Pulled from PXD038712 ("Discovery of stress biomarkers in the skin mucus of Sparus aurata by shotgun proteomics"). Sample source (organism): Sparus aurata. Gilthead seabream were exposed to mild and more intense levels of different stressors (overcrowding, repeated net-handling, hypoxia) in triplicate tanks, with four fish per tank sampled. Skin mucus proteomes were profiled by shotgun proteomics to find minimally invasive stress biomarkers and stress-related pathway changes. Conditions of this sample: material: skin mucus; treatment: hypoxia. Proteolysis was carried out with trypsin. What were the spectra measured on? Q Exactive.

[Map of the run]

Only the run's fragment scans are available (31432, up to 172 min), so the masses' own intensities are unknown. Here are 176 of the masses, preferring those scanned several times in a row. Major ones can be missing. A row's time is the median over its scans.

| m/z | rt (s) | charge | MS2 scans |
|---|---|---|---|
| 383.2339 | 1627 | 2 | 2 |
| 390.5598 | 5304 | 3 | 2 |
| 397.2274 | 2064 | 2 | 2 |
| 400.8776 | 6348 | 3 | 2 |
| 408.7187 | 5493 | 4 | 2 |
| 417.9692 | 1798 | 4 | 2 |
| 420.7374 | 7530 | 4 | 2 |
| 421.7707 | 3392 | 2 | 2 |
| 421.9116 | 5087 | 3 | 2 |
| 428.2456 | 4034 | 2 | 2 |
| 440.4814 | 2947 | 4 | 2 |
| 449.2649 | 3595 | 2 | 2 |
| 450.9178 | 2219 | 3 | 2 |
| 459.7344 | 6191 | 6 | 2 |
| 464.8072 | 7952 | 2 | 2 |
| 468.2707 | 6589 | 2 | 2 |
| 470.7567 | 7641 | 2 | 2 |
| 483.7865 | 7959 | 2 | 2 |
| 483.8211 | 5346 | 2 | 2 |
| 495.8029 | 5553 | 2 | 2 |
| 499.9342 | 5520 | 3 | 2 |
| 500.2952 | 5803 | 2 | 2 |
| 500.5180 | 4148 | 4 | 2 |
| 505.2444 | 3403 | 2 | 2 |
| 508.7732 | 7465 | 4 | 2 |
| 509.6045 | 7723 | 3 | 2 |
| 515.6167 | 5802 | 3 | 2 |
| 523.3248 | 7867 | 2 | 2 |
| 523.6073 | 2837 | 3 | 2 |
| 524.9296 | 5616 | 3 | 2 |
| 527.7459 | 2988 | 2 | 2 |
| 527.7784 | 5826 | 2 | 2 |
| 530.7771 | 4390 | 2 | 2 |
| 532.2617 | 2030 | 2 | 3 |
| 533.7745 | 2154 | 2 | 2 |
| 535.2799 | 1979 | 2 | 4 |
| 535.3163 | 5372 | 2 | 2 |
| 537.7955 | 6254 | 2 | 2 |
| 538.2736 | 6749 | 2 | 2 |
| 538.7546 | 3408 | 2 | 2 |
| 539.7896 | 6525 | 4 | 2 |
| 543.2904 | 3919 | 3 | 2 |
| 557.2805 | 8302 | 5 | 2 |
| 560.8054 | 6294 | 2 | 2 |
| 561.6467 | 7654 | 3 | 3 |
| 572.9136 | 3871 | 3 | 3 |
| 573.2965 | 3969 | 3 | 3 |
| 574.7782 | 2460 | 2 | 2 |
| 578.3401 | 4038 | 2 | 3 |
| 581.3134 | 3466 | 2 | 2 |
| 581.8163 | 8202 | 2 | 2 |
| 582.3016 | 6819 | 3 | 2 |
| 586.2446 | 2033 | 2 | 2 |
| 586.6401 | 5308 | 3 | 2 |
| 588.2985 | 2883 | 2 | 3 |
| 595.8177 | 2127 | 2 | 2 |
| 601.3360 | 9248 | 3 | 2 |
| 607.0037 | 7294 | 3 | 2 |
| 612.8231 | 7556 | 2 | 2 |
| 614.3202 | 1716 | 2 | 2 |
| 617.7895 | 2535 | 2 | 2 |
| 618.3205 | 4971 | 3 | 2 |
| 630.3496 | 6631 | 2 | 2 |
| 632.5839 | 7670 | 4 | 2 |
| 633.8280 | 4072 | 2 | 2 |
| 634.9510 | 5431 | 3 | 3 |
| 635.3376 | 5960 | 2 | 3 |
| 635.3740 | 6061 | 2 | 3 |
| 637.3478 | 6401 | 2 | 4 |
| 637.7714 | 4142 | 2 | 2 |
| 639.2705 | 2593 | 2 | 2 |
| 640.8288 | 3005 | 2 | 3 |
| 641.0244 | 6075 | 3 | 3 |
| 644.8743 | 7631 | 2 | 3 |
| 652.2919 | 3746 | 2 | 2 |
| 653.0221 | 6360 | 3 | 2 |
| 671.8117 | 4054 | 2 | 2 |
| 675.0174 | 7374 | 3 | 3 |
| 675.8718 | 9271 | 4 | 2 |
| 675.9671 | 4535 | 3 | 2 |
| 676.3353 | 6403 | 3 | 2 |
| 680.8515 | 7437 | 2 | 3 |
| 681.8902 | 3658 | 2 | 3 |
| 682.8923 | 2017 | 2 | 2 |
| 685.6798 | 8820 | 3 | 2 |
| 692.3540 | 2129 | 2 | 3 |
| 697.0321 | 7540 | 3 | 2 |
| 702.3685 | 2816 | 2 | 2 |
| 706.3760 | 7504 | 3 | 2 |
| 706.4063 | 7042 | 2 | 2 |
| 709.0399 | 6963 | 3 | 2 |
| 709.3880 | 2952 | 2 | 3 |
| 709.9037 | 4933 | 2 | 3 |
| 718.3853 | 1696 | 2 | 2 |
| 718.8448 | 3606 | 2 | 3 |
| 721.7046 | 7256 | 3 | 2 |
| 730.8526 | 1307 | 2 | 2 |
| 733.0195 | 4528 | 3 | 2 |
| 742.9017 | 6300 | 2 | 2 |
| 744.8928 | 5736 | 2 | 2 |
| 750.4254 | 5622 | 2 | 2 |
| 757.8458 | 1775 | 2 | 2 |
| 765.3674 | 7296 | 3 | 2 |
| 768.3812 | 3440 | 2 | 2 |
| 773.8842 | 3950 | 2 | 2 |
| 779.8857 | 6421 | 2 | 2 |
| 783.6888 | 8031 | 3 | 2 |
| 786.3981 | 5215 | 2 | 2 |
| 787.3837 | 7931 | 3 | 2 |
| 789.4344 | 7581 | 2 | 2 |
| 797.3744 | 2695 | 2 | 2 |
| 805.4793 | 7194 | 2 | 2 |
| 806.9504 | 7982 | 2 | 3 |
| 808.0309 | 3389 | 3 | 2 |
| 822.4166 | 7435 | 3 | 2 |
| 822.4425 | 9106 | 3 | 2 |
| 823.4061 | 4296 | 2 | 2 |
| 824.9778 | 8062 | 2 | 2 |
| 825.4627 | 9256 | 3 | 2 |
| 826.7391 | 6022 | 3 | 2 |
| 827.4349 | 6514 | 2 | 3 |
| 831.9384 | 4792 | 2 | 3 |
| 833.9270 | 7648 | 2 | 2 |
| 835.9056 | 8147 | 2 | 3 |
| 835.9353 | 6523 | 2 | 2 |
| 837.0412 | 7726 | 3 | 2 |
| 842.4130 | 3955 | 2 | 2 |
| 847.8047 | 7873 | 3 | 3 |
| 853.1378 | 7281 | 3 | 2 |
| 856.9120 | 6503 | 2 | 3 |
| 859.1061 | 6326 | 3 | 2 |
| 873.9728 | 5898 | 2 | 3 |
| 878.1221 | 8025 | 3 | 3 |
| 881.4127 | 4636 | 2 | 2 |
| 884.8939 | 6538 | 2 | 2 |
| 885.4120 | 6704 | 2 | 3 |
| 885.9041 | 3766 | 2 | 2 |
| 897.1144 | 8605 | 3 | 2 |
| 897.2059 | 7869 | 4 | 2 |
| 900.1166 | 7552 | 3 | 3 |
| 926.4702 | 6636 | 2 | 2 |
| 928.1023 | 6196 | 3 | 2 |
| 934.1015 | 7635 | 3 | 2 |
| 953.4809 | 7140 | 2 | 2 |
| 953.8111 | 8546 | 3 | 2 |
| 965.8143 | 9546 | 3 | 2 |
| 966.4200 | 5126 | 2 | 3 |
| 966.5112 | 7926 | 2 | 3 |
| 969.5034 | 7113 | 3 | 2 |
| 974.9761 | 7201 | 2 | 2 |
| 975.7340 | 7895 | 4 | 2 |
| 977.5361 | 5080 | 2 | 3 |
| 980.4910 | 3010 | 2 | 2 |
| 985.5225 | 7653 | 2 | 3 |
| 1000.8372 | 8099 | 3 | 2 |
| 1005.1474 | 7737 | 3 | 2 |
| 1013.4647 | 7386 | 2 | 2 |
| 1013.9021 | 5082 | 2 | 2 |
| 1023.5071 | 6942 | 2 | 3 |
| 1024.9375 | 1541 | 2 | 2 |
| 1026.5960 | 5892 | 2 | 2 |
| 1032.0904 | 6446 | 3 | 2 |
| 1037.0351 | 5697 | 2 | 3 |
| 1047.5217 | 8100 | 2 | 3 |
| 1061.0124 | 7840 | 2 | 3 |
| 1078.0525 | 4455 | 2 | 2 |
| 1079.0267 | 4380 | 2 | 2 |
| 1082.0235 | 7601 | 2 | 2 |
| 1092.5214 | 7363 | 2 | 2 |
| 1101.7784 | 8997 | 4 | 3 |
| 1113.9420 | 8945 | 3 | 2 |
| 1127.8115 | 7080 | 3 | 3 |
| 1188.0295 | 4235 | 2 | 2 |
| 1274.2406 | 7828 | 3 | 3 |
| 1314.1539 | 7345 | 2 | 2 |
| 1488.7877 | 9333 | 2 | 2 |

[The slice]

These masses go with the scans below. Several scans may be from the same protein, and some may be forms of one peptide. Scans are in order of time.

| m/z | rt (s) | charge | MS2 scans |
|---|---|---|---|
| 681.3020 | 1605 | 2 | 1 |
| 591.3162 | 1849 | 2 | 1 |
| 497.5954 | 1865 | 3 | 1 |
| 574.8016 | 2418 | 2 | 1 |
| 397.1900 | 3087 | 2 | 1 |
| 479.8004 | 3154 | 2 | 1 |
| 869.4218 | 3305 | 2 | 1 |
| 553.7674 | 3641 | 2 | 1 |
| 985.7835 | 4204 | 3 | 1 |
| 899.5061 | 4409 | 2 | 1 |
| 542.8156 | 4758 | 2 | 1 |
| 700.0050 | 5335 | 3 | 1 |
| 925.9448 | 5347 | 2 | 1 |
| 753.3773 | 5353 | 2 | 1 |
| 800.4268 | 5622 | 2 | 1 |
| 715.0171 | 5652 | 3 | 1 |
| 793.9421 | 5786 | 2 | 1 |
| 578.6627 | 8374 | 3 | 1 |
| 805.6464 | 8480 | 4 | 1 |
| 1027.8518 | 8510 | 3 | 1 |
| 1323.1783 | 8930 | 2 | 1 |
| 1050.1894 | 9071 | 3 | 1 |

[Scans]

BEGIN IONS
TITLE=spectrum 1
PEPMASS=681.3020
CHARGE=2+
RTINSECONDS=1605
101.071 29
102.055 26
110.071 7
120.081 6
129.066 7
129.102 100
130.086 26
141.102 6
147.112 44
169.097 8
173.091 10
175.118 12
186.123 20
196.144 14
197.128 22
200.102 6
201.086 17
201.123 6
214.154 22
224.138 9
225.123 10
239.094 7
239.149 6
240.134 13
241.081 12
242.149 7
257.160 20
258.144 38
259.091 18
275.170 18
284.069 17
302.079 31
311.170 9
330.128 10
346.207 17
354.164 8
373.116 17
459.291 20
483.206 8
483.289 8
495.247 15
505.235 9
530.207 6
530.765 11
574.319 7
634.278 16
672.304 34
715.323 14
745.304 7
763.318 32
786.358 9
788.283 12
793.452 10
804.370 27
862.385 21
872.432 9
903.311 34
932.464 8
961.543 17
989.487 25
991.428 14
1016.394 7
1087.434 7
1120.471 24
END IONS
Possible identities:
- C[Pyro-carbamidomethyl]SAAGKDDDLAQK (0.70)
Peak assignments: 147.112 [y1+] | 275.170 [y2+] | 346.207 [y3+] | 459.291 [y4+] | 574.319 [y5+] | 804.370 [y7+] | 932.464 [y8+] | 989.487 [y9+] | 495.247 [y9++] | 530.765 [y10++] | 302.079 [b3+] | 373.116 [b4+] | 788.283 [b8+] | 903.311 [b9+] | 1016.394 [b10+] | 1087.434 [b11+] | 129.102 [y1-H2O+] | 130.086 [y1-NH3+] | 257.160 [y2-H2O+] | 258.144 [y2-NH3+] | 786.358 [y7-H2O+] | 284.069 [b3-H2O+] | 200.102 [internal AAG] | 101.071 [imm(Q)]

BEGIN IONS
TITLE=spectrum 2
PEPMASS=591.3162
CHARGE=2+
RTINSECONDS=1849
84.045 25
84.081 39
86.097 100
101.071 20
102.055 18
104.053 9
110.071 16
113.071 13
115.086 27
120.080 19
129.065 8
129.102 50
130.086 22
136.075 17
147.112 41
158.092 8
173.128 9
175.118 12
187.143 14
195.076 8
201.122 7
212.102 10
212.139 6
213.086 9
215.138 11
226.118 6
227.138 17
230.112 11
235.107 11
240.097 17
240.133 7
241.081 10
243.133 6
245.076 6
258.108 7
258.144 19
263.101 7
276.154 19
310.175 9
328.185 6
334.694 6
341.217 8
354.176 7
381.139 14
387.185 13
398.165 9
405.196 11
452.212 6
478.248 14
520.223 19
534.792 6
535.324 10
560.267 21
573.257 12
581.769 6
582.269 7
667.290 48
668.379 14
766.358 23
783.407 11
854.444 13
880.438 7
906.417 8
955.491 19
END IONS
Possible identities:
- [Acetyl]-AITADHIRDK (0.99)
Peak assignments: 147.112 [y1+] | 668.379 [y5+] | 334.694 [y5++] | 783.407 [y6+] | 854.444 [y7+] | 955.491 [y8+] | 478.248 [y8++] | 534.792 [y9++] | 227.138 [b2+] | 328.185 [b3+] | 129.102 [y1-H2O+] | 130.086 [y1-NH3+] | 310.175 [b3-H2O+] | 84.081 [imm(K-NH3)] | 86.097 [imm(L/I)] | 110.071 [imm(H)]

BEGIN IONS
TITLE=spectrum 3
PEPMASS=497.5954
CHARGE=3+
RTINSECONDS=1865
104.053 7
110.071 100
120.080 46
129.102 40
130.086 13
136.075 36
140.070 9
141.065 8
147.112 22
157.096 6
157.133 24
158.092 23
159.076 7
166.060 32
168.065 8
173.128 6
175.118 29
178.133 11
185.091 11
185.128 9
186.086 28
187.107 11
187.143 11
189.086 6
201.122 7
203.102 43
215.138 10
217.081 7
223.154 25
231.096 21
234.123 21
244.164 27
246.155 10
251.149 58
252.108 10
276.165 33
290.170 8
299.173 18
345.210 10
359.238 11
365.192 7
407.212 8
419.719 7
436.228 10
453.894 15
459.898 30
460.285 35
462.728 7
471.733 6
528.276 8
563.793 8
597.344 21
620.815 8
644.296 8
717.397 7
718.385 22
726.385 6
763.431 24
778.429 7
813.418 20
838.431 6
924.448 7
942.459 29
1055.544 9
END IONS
Possible identities:
- LHNAIESEHTLAR (0.99)
Peak assignments: 175.118 [y1+] | 246.155 [y2+] | 359.238 [y3+] | 460.285 [y4+] | 597.344 [y5+] | 299.173 [y5++] | 726.385 [y6+] | 813.418 [y7+] | 407.212 [y7++] | 942.459 [y8+] | 471.733 [y8++] | 1055.544 [y9+] | 528.276 [y9++] | 563.793 [y10++] | 620.815 [y11++] | 459.898 [y12+++] | 251.149 [b2+] | 365.192 [b3+] | 436.228 [b4+] | 158.092 [y1-NH3+] | 290.170 [y5-H2O++] | 924.448 [y8-H2O+] | 462.728 [y8-H2O++] | 223.154 [a2+] | 157.133 [internal AI-CO] | 185.128 [internal AI] | 186.086 [internal NA] | 187.143 [internal TL-CO] | 189.086 [internal ES-CO] | 215.138 [internal TL] | 217.081 [internal ES] | 252.108 [internal HN] | 110.071 [imm(H)]

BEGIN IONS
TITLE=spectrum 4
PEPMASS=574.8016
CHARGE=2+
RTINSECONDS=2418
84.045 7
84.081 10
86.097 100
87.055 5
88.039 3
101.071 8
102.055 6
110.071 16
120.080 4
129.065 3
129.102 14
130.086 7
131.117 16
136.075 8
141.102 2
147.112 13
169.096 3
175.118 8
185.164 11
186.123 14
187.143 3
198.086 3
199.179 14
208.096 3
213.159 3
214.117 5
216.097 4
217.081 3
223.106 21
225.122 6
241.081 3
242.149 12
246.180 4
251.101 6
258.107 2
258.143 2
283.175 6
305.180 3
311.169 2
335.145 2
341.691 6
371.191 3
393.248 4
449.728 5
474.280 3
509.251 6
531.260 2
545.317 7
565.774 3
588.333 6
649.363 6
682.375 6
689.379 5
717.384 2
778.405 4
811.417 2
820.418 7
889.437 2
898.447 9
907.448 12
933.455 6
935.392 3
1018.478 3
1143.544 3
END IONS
Possible identities:
- LQEEGAQFVK (0.99)
Peak assignments: 147.112 [y1+] | 246.180 [y2+] | 393.248 [y3+] | 649.363 [y6+] | 778.405 [y7+] | 907.448 [y8+] | 242.149 [b2+] | 371.191 [b3+] | 129.102 [y1-H2O+] | 130.086 [y1-NH3+] | 889.437 [y8-H2O+] | 1018.478 [y9-NH3+] | 509.251 [y9-H2O++] | 225.122 [b2-NH3+] | 258.107 [internal EGA] | 84.045 [imm(E-H2O)] | 84.081 [imm(K-NH3)] | 86.097 [imm(L/I)] | 101.071 [imm(Q)] | 102.055 [imm(E)] | 120.080 [imm(F)]
Likely interfering peptide: SYSEHAWIR, 2+, precursor 574.78. Ions: 175.118 [y1+] | 251.101 [b2+] | 474.280 [y3+] | 545.317 [y4+] | 682.375 [y5+] | 811.417 [y6+] | 898.447 [y7+]

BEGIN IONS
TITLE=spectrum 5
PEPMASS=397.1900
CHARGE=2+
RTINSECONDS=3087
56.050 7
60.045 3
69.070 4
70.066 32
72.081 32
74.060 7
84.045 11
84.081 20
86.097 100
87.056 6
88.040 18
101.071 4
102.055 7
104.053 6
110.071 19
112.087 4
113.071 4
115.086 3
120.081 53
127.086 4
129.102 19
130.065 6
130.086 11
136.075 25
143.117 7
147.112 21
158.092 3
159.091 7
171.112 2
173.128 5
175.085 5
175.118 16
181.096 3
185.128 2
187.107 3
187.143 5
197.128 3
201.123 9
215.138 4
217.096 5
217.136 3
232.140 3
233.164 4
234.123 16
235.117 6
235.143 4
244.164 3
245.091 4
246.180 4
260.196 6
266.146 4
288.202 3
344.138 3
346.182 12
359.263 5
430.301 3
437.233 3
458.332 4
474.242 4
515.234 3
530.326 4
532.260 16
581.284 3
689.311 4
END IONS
Possible identities: unidentified

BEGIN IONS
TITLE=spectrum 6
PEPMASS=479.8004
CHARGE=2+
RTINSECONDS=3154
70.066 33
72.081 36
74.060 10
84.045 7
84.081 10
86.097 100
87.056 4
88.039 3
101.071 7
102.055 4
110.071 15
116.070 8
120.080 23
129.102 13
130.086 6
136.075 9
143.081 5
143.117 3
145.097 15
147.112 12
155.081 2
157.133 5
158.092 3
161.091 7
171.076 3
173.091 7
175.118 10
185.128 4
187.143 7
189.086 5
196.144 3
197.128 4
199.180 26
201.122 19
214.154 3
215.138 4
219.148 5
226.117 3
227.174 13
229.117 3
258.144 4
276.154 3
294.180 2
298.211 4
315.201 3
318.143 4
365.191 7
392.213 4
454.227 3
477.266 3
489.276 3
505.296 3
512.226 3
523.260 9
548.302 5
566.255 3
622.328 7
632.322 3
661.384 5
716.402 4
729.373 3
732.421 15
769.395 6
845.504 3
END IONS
Possible identities:
- ILALASSGVK (0.98)
Peak assignments: 147.112 [y1+] | 477.266 [y5+] | 548.302 [y6+] | 661.384 [y7+] | 732.421 [y8+] | 845.504 [y9+] | 227.174 [b2+] | 298.211 [b3+] | 129.102 [y1-H2O+] | 130.086 [y1-NH3+] | 199.180 [a2+] | 157.133 [internal LA-CO] | 185.128 [internal LA] | 72.081 [imm(V)] | 84.081 [imm(K-NH3)] | 86.097 [imm(L/I)]

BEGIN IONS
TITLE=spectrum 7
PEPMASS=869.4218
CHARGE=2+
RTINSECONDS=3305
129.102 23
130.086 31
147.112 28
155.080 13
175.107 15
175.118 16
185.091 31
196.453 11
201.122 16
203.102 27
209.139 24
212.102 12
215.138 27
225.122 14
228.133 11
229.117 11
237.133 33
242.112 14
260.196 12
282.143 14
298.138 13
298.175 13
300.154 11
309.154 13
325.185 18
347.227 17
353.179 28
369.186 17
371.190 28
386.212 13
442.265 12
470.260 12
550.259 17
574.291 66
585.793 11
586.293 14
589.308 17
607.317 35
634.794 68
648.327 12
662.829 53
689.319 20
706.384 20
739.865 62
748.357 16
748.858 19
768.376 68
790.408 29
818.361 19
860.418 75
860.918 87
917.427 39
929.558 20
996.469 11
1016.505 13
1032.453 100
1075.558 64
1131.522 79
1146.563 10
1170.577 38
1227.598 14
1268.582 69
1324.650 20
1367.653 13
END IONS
Possible identities:
- ELGAVHVDVEDTSPNR (0.99)
Peak assignments: 175.118 [y1+] | 386.212 [y3+] | 574.291 [y5+] | 689.319 [y6+] | 818.361 [y7+] | 917.427 [y8+] | 1032.453 [y9+] | 1131.522 [y10+] | 1268.582 [y11+] | 634.794 [y11++] | 1367.653 [y12+] | 748.357 [y14++] | 300.154 [b3+] | 371.190 [b4+] | 470.260 [b5+] | 607.317 [b6+] | 706.384 [b7+] | 369.186 [y3-NH3+] | 225.122 [b2-H2O+] | 282.143 [b3-H2O+] | 353.179 [b4-H2O+] | 589.308 [b6-H2O+] | 215.138 [a2+] | 442.265 [a5+] | 860.418 [parent-H2O++] | 185.091 [internal SP] | 201.122 [internal VE-CO] | 209.139 [internal VH-CO] | 212.102 [internal PN] | 228.133 [internal GAV] | 229.117 [internal VE] | 237.133 [internal VH] | 748.858 [y14++ iso1] | 860.918 [parent-H2O++ iso1]

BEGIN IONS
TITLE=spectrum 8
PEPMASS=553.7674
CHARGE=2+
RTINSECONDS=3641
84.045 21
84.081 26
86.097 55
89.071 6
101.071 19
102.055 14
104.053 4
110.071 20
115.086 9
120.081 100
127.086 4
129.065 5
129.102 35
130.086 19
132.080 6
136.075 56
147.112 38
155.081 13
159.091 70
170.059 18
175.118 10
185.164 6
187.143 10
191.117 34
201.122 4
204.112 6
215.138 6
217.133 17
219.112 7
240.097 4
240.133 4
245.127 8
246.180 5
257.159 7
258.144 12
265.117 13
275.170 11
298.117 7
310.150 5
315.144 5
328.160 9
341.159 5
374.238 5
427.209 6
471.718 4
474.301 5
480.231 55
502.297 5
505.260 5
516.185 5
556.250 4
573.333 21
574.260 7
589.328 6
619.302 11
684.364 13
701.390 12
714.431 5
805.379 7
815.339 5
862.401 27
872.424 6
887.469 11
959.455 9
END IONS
Possible identities:
- FPGWNTEQK (0.99)
Peak assignments: 147.112 [y1+] | 275.170 [y2+] | 505.260 [y4+] | 619.302 [y5+] | 805.379 [y6+] | 862.401 [y7+] | 959.455 [y8+] | 480.231 [y8++] | 245.127 [b2+] | 129.102 [y1-H2O+] | 130.086 [y1-NH3+] | 257.159 [y2-H2O+] | 258.144 [y2-NH3+] | 471.718 [y8-NH3++] | 815.339 [b7-NH3+] | 217.133 [a2+] | 127.086 [internal PG-CO] | 155.081 [internal PG] | 341.159 [internal PGW] | 556.250 [internal PGWNT] | 84.045 [imm(E-H2O)] | 84.081 [imm(K-NH3)] | 101.071 [imm(Q)] | 102.055 [imm(E)] | 120.081 [imm(F)] | 159.091 [imm(W)]

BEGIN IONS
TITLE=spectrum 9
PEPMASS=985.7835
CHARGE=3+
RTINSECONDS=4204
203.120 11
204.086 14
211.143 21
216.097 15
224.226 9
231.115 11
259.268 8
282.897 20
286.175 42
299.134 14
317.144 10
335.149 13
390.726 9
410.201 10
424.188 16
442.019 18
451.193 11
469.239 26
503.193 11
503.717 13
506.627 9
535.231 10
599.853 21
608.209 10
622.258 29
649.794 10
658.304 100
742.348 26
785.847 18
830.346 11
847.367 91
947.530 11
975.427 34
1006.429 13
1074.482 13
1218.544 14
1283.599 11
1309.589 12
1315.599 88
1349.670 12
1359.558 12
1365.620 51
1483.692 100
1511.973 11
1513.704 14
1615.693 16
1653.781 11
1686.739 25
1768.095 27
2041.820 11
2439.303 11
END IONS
Possible identities:
- MENGAVNNADSQAGLPAPGSVQPQSAEC[Carbamidomethyl]R (0.90)
Peak assignments: 335.149 [y2+] | 535.231 [y4+] | 622.258 [y5+] | 847.367 [y7+] | 424.188 [y7++] | 975.427 [y8+] | 1074.482 [y9+] | 1218.544 [y11+] | 1315.599 [y12+] | 658.304 [y12++] | 1483.692 [y14+] | 742.348 [y14++] | 1653.781 [y16+] | 503.193 [b5+] | 830.346 [b8+] | 1359.558 [b14+] | 649.794 [y12-NH3++] | 211.143 [internal LP] | 216.097 [internal SQ] | 410.201 [internal PAPGS] | 469.239 [internal PGSVQ]

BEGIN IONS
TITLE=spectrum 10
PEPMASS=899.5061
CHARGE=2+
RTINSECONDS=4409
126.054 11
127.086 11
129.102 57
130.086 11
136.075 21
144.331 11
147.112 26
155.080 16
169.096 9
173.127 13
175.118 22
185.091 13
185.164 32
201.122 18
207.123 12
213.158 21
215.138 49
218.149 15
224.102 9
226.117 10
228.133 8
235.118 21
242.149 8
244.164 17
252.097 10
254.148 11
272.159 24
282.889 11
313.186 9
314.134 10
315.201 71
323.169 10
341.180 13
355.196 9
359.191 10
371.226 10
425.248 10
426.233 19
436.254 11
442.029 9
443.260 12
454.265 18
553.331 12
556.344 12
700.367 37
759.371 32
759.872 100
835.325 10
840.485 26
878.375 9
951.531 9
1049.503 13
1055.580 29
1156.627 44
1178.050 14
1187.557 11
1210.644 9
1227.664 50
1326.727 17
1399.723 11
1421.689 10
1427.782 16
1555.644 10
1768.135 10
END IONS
Possible identities:
- VLGTTVATSQGAGVLQPAK (0.99)
Peak assignments: 147.112 [y1+] | 218.149 [y2+] | 315.201 [y3+] | 443.260 [y4+] | 556.344 [y5+] | 840.485 [y9+] | 1055.580 [y11+] | 1156.627 [y12+] | 1227.664 [y13+] | 1326.727 [y14+] | 1427.782 [y15+] | 213.158 [b2+] | 371.226 [b4+] | 129.102 [y1-H2O+] | 130.086 [y1-NH3+] | 201.122 [y2-NH3+] | 425.248 [y4-H2O+] | 426.233 [y4-NH3+] | 951.531 [y10-NH3+] | 1210.644 [y13-NH3+] | 454.265 [b5-H2O+] | 553.331 [b6-H2O+] | 185.164 [a2+] | 228.133 [internal AGV] | 254.148 [internal LGT-H2O] | 272.159 [internal LGT] | 359.191 [internal GTTV]

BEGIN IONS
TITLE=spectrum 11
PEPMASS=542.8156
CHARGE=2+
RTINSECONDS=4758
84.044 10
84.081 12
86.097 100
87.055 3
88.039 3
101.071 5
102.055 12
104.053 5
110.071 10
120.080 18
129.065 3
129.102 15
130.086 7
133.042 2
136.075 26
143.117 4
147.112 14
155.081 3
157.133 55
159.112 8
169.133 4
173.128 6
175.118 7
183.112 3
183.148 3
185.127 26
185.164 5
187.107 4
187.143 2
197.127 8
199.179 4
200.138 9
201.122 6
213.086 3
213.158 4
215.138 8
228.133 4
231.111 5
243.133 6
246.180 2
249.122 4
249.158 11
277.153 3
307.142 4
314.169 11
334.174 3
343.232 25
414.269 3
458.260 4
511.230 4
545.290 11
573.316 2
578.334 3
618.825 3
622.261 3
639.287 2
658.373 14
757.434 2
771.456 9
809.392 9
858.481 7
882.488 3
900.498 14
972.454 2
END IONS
Possible identities:
- AIEILSDPVK (0.99)
Peak assignments: 147.112 [y1+] | 246.180 [y2+] | 343.232 [y3+] | 458.260 [y4+] | 545.290 [y5+] | 658.373 [y6+] | 771.456 [y7+] | 900.498 [y8+] | 185.127 [b2+] | 314.169 [b3+] | 129.102 [y1-H2O+] | 130.086 [y1-NH3+] | 882.488 [y8-H2O+] | 157.133 [a2+] | 169.133 [internal PV-CO] | 173.128 [internal LS-CO] | 183.112 [internal LS-H2O] | 197.127 [internal PV] | 201.122 [internal LS] | 213.086 [internal DP] | 215.138 [internal IE-CO] | 243.133 [internal IE] | 84.044 [imm(E-H2O)] | 84.081 [imm(K-NH3)] | 86.097 [imm(L/I)] | 88.039 [imm(D)] | 102.055 [imm(E)]
Likely interfering peptide: IYGIQGFC[Carbamidomethyl]K, 2+, precursor 543.28. Ions: 277.153 [b2+] | 307.142 [y2+] | 334.174 [b3+] | 511.230 [y4+] | 639.287 [y5+] | 809.392 [y7+] | 972.454 [y8+]

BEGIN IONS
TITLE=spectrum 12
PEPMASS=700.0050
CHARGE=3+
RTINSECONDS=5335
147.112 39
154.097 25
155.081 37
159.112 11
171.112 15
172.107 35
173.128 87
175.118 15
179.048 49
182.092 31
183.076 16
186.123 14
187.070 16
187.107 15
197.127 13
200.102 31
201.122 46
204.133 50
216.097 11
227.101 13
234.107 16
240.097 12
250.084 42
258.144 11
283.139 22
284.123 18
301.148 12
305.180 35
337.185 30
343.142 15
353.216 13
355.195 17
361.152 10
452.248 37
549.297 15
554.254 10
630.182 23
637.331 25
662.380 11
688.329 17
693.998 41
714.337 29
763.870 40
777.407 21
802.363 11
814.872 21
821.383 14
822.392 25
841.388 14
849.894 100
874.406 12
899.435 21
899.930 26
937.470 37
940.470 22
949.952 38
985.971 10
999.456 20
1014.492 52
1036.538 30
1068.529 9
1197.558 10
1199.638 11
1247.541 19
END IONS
Possible identities:
- QATVGDVNTGRPGMFDFTGK (0.99)
Peak assignments: 147.112 [y1+] | 204.133 [y2+] | 305.180 [y3+] | 452.248 [y4+] | 714.337 [y6+] | 999.456 [y9+] | 763.870 [y14++] | 821.383 [y15++] | 849.894 [y16++] | 899.435 [y17++] | 949.952 [y18++] | 200.102 [b2+] | 301.148 [b3+] | 186.123 [y2-H2O+] | 187.107 [y2-NH3+] | 841.388 [y16-NH3++] | 182.092 [b2-H2O+] | 183.076 [b2-NH3+] | 283.139 [b3-H2O+] | 284.123 [b3-NH3+] | 554.254 [b6-H2O+] | 814.872 [b16-H2O++] | 172.107 [a2+] | 693.998 [parent-H2O+++] | 155.081 [internal PG] | 173.128 [internal TV-CO] | 201.122 [internal TV] | 216.097 [internal NT] | 258.144 [internal TVG] | 899.930 [y17++ iso1]

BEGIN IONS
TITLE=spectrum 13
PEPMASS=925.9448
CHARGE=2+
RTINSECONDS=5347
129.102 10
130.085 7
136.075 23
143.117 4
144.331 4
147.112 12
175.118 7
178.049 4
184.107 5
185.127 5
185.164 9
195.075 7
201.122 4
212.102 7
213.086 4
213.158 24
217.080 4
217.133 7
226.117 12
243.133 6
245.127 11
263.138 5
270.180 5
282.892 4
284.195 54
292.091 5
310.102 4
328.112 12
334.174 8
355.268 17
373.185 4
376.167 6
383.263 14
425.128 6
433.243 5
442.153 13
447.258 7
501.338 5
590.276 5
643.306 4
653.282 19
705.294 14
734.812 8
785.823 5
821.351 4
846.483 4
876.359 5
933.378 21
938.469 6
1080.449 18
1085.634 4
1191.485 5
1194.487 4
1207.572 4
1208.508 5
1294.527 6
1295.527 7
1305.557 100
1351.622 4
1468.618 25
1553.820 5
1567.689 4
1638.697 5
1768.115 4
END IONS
Possible identities:
- VIAVYPQFGGNPC[Carbamidomethyl]SGER (0.99)
Peak assignments: 175.118 [y1+] | 705.294 [y6+] | 876.359 [y8+] | 933.378 [y9+] | 1080.449 [y10+] | 1208.508 [y11+] | 1305.557 [y12+] | 653.282 [y12++] | 1468.618 [y13+] | 734.812 [y13++] | 1567.689 [y14+] | 213.158 [b2+] | 284.195 [b3+] | 383.263 [b4+] | 1191.485 [y11-NH3+] | 185.164 [a2+] | 355.268 [a4+] | 184.107 [internal NP-CO] | 185.127 [internal IA] | 212.102 [internal NP] | 226.117 [internal PQ] | 263.138 [internal VY] | 334.174 [internal AVY] | 373.185 [internal PQF] | 447.258 [internal IAVY] | 136.075 [imm(Y)]

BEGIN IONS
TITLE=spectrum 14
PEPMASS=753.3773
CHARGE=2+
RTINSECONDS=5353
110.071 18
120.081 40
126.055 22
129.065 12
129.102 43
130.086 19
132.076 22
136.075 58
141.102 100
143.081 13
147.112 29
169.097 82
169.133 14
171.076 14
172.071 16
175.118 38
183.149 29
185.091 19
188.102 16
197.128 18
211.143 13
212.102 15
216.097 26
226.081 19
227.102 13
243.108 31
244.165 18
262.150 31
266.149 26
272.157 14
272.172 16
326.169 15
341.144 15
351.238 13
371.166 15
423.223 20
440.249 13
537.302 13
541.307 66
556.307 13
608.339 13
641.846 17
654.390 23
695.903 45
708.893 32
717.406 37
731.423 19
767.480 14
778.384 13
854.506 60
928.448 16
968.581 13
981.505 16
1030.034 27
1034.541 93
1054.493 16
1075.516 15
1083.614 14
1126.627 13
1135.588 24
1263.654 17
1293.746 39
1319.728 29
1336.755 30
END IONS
Possible identities:
- NQQTPSAMVFLNR (0.90)
Peak assignments: 175.118 [y1+] | 1034.541 [y9+] | 1135.588 [y10+] | 1263.654 [y11+] | 243.108 [b2+] | 371.166 [b3+] | 226.081 [b2-NH3+] | 120.081 [imm(F)]

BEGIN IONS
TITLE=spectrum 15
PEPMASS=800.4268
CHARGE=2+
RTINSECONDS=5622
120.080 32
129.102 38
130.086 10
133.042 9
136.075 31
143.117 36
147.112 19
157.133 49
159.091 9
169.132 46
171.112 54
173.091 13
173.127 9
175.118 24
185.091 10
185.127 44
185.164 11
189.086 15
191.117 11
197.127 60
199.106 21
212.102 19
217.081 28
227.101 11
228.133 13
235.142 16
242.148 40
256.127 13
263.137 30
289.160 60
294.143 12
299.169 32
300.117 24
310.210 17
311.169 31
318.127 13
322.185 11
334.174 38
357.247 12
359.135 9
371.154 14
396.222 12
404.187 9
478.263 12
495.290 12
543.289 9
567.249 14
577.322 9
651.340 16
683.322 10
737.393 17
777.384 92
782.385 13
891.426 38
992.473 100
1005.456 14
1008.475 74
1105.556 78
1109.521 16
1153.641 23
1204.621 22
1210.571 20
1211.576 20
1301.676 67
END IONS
Possible identities:
- ALNPVITNPIYDNR (0.99)
Peak assignments: 175.118 [y1+] | 289.160 [y2+] | 404.187 [y3+] | 567.249 [y4+] | 777.384 [y6+] | 891.426 [y7+] | 992.473 [y8+] | 1105.556 [y9+] | 1204.621 [y10+] | 1301.676 [y11+] | 651.340 [y11++] | 185.127 [b2+] | 299.169 [b3+] | 396.222 [b4+] | 495.290 [b5+] | 478.263 [b5-NH3+] | 157.133 [a2+] | 169.132 [internal PV-CO] | 197.127 [internal PV] | 212.102 [internal NP] | 228.133 [internal LN] | 310.210 [internal PVI] | 311.169 [internal NPV] | 136.075 [imm(Y)]

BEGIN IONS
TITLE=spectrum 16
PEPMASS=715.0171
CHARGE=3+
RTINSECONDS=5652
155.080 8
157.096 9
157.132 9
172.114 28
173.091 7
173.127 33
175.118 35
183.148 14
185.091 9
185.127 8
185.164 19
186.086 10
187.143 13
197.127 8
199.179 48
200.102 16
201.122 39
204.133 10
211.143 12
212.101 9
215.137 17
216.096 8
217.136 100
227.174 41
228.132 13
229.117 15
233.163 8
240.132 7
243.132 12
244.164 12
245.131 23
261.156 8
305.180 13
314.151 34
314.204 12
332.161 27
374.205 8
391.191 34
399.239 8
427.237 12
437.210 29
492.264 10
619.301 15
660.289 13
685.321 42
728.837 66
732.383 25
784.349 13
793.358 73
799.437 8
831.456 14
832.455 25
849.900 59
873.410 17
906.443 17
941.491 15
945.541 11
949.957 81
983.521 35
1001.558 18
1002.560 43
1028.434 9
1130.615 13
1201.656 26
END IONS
Possible identities:
- MISLLESPNIGDGRPGDSER (0.99)
Peak assignments: 175.118 [y1+] | 391.191 [y3+] | 660.289 [y6+] | 873.410 [y8+] | 437.210 [y8++] | 685.321 [y13++] | 728.837 [y14++] | 793.358 [y15++] | 849.900 [y16++] | 906.443 [y17++] | 949.957 [y18++] | 245.131 [b2+] | 332.161 [b3+] | 1028.434 [y10-NH3+] | 784.349 [y15-H2O++] | 314.151 [b3-H2O+] | 427.237 [b4-H2O+] | 217.136 [a2+] | 155.080 [internal PG] | 157.096 [internal SP-CO] | 173.127 [internal IS-CO] | 185.091 [internal SP] | 199.179 [internal LL-CO] | 201.122 [internal IS] | 212.101 [internal PN] | 215.137 [internal LE-CO] | 227.174 [internal LL] | 228.132 [internal NI] | 243.132 [internal LE] | 314.204 [internal ISL]

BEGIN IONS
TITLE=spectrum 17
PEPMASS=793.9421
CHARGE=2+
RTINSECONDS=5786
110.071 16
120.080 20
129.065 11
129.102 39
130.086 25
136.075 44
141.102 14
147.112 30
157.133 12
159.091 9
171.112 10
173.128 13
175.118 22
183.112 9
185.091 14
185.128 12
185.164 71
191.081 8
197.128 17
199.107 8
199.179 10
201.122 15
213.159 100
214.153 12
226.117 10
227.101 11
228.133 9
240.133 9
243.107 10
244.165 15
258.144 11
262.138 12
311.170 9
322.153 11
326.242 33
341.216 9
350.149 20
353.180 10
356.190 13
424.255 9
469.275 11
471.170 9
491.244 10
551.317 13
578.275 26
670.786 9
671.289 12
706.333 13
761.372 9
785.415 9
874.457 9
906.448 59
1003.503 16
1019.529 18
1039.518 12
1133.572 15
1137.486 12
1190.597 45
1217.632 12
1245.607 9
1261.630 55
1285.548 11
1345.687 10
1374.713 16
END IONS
Possible identities:
- VLLAGNLLSQSTQDK (0.99)
Peak assignments: 147.112 [y1+] | 262.138 [y2+] | 491.244 [y4+] | 578.275 [y5+] | 706.333 [y6+] | 906.448 [y8+] | 1019.529 [y9+] | 1133.572 [y10+] | 1190.597 [y11+] | 1261.630 [y12+] | 1374.713 [y13+] | 213.159 [b2+] | 326.242 [b3+] | 129.102 [y1-H2O+] | 130.086 [y1-NH3+] | 551.317 [b6-NH3+] | 185.164 [a2+] | 129.065 [internal AG] | 157.133 [internal LA-CO] | 173.128 [internal LS-CO] | 183.112 [internal LS-H2O] | 185.128 [internal LA] | 201.122 [internal LS] | 228.133 [internal NL] | 243.107 [internal AGN] | 341.216 [internal NLL] | 356.190 [internal LAGN]

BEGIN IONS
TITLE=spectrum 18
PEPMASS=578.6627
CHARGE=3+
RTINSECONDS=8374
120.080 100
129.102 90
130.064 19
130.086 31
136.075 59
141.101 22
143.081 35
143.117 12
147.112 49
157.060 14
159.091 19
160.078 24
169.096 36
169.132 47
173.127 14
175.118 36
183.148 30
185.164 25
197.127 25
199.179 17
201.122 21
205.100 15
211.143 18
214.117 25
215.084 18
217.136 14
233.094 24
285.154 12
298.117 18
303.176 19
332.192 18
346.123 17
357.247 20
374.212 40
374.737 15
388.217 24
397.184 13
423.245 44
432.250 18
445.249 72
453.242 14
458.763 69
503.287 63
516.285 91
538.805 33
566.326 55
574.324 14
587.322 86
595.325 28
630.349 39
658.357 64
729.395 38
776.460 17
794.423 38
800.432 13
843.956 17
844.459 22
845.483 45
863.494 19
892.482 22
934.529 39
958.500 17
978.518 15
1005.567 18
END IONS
Possible identities:
- IPGALNPLSAAAAAAAAAGR (0.90)
- PIGALNPLSAAAAAAAAAGR (0.05)
The peaks leave doubt about the order of one residue pair.
Peak assignments for the leading candidate: 175.118 [y1+] | 303.176 [y3+] | 374.212 [y4+] | 445.249 [y5+] | 516.285 [y6+] | 587.322 [y7+] | 658.357 [y8+] | 729.395 [y9+] | 800.432 [y10+] | 958.500 [y12+] | 211.143 [b2+] | 566.326 [b6+] | 776.460 [b8+] | 863.494 [b9+] | 934.529 [b10+] | 1005.567 [b11+] | 845.483 [b9-H2O+] | 183.148 [a2+] | 214.117 [internal AAA] | 285.154 [internal AAAA] | 453.242 [internal PGALN]

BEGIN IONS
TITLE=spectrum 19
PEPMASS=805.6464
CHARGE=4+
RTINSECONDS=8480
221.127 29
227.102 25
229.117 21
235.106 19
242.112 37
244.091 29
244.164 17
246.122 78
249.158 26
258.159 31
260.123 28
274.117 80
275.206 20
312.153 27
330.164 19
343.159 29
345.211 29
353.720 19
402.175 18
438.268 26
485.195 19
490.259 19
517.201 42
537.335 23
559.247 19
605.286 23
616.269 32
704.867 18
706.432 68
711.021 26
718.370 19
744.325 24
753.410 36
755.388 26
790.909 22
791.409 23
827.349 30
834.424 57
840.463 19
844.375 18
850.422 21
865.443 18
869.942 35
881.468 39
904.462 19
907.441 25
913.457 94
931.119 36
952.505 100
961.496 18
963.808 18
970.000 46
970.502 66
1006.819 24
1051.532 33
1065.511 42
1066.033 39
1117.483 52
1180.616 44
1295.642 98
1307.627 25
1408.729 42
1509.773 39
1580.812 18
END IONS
Possible identities: no reliable match

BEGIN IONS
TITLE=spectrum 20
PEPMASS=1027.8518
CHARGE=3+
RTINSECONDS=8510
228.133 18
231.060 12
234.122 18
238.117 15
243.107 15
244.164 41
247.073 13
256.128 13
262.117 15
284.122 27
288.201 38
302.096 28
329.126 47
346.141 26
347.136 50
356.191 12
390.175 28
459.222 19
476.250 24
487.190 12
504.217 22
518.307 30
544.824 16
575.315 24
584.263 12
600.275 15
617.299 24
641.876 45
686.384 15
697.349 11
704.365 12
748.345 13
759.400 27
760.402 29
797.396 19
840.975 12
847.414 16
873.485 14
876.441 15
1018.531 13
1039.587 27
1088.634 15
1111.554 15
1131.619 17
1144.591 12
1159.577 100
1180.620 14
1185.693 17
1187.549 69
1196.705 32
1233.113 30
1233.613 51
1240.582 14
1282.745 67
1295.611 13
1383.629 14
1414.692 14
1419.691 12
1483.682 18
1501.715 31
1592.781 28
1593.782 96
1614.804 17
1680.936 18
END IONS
Possible identities:
- NFQNIFPPSATLHLSNIPQDVTEDDLR (0.99)
Peak assignments: 288.201 [y2+] | 748.345 [y6+] | 847.414 [y7+] | 1187.549 [y10+] | 1414.692 [y12+] | 1501.715 [y13+] | 1614.804 [y14+] | 1159.577 [y21++] | 1233.113 [y22++] | 262.117 [b2+] | 390.175 [b3+] | 504.217 [b4+] | 617.299 [b5+] | 1483.682 [y13-H2O+] | 487.190 [b4-NH3+] | 600.275 [b5-NH3+] | 234.122 [a2+] | 238.117 [internal PSA-H2O] | 256.128 [internal PSA] | 356.191 [internal QNI] | 1233.613 [y22++ iso1]

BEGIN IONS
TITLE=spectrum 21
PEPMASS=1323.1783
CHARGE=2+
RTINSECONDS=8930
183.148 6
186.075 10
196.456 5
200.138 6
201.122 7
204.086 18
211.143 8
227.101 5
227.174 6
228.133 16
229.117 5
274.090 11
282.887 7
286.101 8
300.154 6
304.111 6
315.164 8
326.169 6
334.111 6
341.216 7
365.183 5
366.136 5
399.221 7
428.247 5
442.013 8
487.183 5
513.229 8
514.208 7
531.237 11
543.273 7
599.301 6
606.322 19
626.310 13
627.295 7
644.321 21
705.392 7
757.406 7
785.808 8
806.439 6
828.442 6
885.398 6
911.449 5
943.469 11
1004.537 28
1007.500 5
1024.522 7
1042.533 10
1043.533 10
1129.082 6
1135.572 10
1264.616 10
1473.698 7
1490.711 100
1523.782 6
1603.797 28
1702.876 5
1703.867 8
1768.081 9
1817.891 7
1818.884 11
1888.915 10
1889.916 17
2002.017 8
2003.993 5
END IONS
Possible identities:
- TDSINILADVLPEEMPTTVLQSMK (0.99)
Peak assignments: 365.183 [y3+] | 606.322 [y5+] | 705.392 [y6+] | 806.439 [y7+] | 1004.537 [y9+] | 1135.572 [y10+] | 1264.616 [y11+] | 1490.711 [y13+] | 1603.797 [y14+] | 1702.876 [y15+] | 1817.891 [y16+] | 1888.915 [y17+] | 2002.017 [y18+] | 304.111 [b3+] | 531.237 [b5+] | 644.321 [b6+] | 757.406 [b7+] | 828.442 [b8+] | 943.469 [b9+] | 1042.533 [b10+] | 1473.698 [y13-NH3+] | 286.101 [b3-H2O+] | 513.229 [b5-H2O+] | 514.208 [b5-NH3+] | 626.310 [b6-H2O+] | 627.295 [b6-NH3+] | 1024.522 [b10-H2O+] | 183.148 [internal LP-CO] | 200.138 [internal IN-CO] | 201.122 [internal SI] | 211.143 [internal LP] | 227.101 [internal PE] | 227.174 [internal IL] | 228.133 [internal IN] | 300.154 [internal LAD] | 315.164 [internal SIN] | 341.216 [internal INI] | 399.221 [internal LADV] | 428.247 [internal SINI] | 487.183 [internal PEEM] | 1043.533 [b10+ iso1] | 1703.867 [y15+ iso1] | 1818.884 [y16+ iso1] | 1889.916 [y17+ iso1]

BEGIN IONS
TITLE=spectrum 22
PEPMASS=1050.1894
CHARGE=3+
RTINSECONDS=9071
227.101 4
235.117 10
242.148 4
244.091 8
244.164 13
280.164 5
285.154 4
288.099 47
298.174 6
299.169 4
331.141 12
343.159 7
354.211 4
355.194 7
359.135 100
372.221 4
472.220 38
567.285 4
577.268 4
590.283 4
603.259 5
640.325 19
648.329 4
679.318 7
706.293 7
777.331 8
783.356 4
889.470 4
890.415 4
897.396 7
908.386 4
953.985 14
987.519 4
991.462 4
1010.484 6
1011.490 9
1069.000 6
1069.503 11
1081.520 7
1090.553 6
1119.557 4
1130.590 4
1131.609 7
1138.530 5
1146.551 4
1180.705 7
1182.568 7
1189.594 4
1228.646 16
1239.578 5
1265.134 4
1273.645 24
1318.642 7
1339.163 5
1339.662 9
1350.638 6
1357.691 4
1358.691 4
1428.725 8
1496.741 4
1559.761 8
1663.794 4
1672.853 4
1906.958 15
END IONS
Possible identities:
- [Acetyl]-MNALMPSILGGDPHLMAEPEIQIFEQPK (0.99)
Peak assignments: 244.164 [y2+] | 372.221 [y3+] | 648.329 [y5+] | 889.470 [y7+] | 1228.646 [y10+] | 1357.691 [y11+] | 1428.725 [y12+] | 1559.761 [y13+] | 1672.853 [y14+] | 1906.958 [y16+] | 953.985 [y16++] | 1011.490 [y17++] | 1273.645 [y23++] | 1339.163 [y24++] | 288.099 [b2+] | 359.135 [b3+] | 472.220 [b4+] | 603.259 [b5+] | 354.211 [y3-H2O+] | 355.194 [y3-NH3+] | 1265.134 [y23-NH3++] | 331.141 [a3+] | 227.101 [internal EP] | 235.117 [internal PH] | 242.148 [internal IQ] | 280.164 [internal PSI-H2O] | 298.174 [internal PSI] | 299.169 [internal NAL] | 343.159 [internal LGGD] | 679.318 [internal PHLMAE] | 1339.662 [y24++ iso1] | 1358.691 [y11+ iso1]

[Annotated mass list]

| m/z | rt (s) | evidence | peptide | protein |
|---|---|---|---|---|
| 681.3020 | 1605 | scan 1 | C[Pyro-carbamidomethyl]SAAGKDDDLAQK (uncertain) | rdh12l, if the peptide is right |
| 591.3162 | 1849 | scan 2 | [Acetyl]-AITADHIRDK | BOLA2B |
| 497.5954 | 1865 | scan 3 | LHNAIESEHTLAR | dkc1 |
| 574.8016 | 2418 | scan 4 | LQEEGAQFVK | PODN |
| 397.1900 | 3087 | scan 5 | unassigned | - |
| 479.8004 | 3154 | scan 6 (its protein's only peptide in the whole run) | ILALASSGVK | LZIC (rests on one peptide) |
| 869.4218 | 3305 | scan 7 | ELGAVHVDVEDTSPNR | BOLA2B |
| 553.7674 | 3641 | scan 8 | FPGWNTEQK | Lysozyme g (A0A671VMJ6) |
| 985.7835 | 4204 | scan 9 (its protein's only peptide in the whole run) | MENGAVNNADSQAGLPAPGSVQPQSAEC[Carbamidomethyl]R | ptena (rests on one peptide) |
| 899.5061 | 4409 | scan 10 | VLGTTVATSQGAGVLQPAK | QRICH1 |
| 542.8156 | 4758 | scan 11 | AIEILSDPVK | DNAJC2 |
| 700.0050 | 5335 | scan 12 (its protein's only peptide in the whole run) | QATVGDVNTGRPGMFDFTGK | DBI (rests on one peptide) |
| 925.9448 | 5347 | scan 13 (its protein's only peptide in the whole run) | VIAVYPQFGGNPC[Carbamidomethyl]SGER | c7a (rests on one peptide) |
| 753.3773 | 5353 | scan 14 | NQQTPSAMVFLNR | rab11fip1a |
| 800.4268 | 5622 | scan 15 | ALNPVITNPIYDNR | REL |
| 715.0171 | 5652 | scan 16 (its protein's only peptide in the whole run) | MISLLESPNIGDGRPGDSER | RBM12B (rests on one peptide) |
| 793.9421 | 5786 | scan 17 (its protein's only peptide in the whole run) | VLLAGNLLSQSTQDK | POLD2 (rests on one peptide) |
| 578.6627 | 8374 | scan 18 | IPGALNPLSAAAAAAAAAGR | PTBP2 |
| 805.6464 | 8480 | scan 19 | unassigned | - |
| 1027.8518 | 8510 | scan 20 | NFQNIFPPSATLHLSNIPQDVTEDDLR | PTBP2 |
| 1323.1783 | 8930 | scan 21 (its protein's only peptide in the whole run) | TDSINILADVLPEEMPTTVLQSMK | STRIP1 (rests on one peptide) |
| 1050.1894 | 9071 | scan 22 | [Acetyl]-MNALMPSILGGDPHLMAEPEIQIFEQPK | REL |

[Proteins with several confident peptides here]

- Scans 2 and 7: 2 peptides of BolA family member 2B (BOLA2B, A0A671URR6). These scans cover residues 2-11 and 15-30 of its 86 residues.
- Scans 15 and 22: 2 peptides of REL proto-oncogene, NF-kB subunit (REL, A0A671VLY6). These scans cover residues 1-28 and 177-190 of its 642 residues.
- Scans 18 and 20: 2 peptides of Polypyrimidine tract binding protein 2b (PTBP2, A0A671X588). These scans cover residues 288-307 and 416-442 of its 501 residues.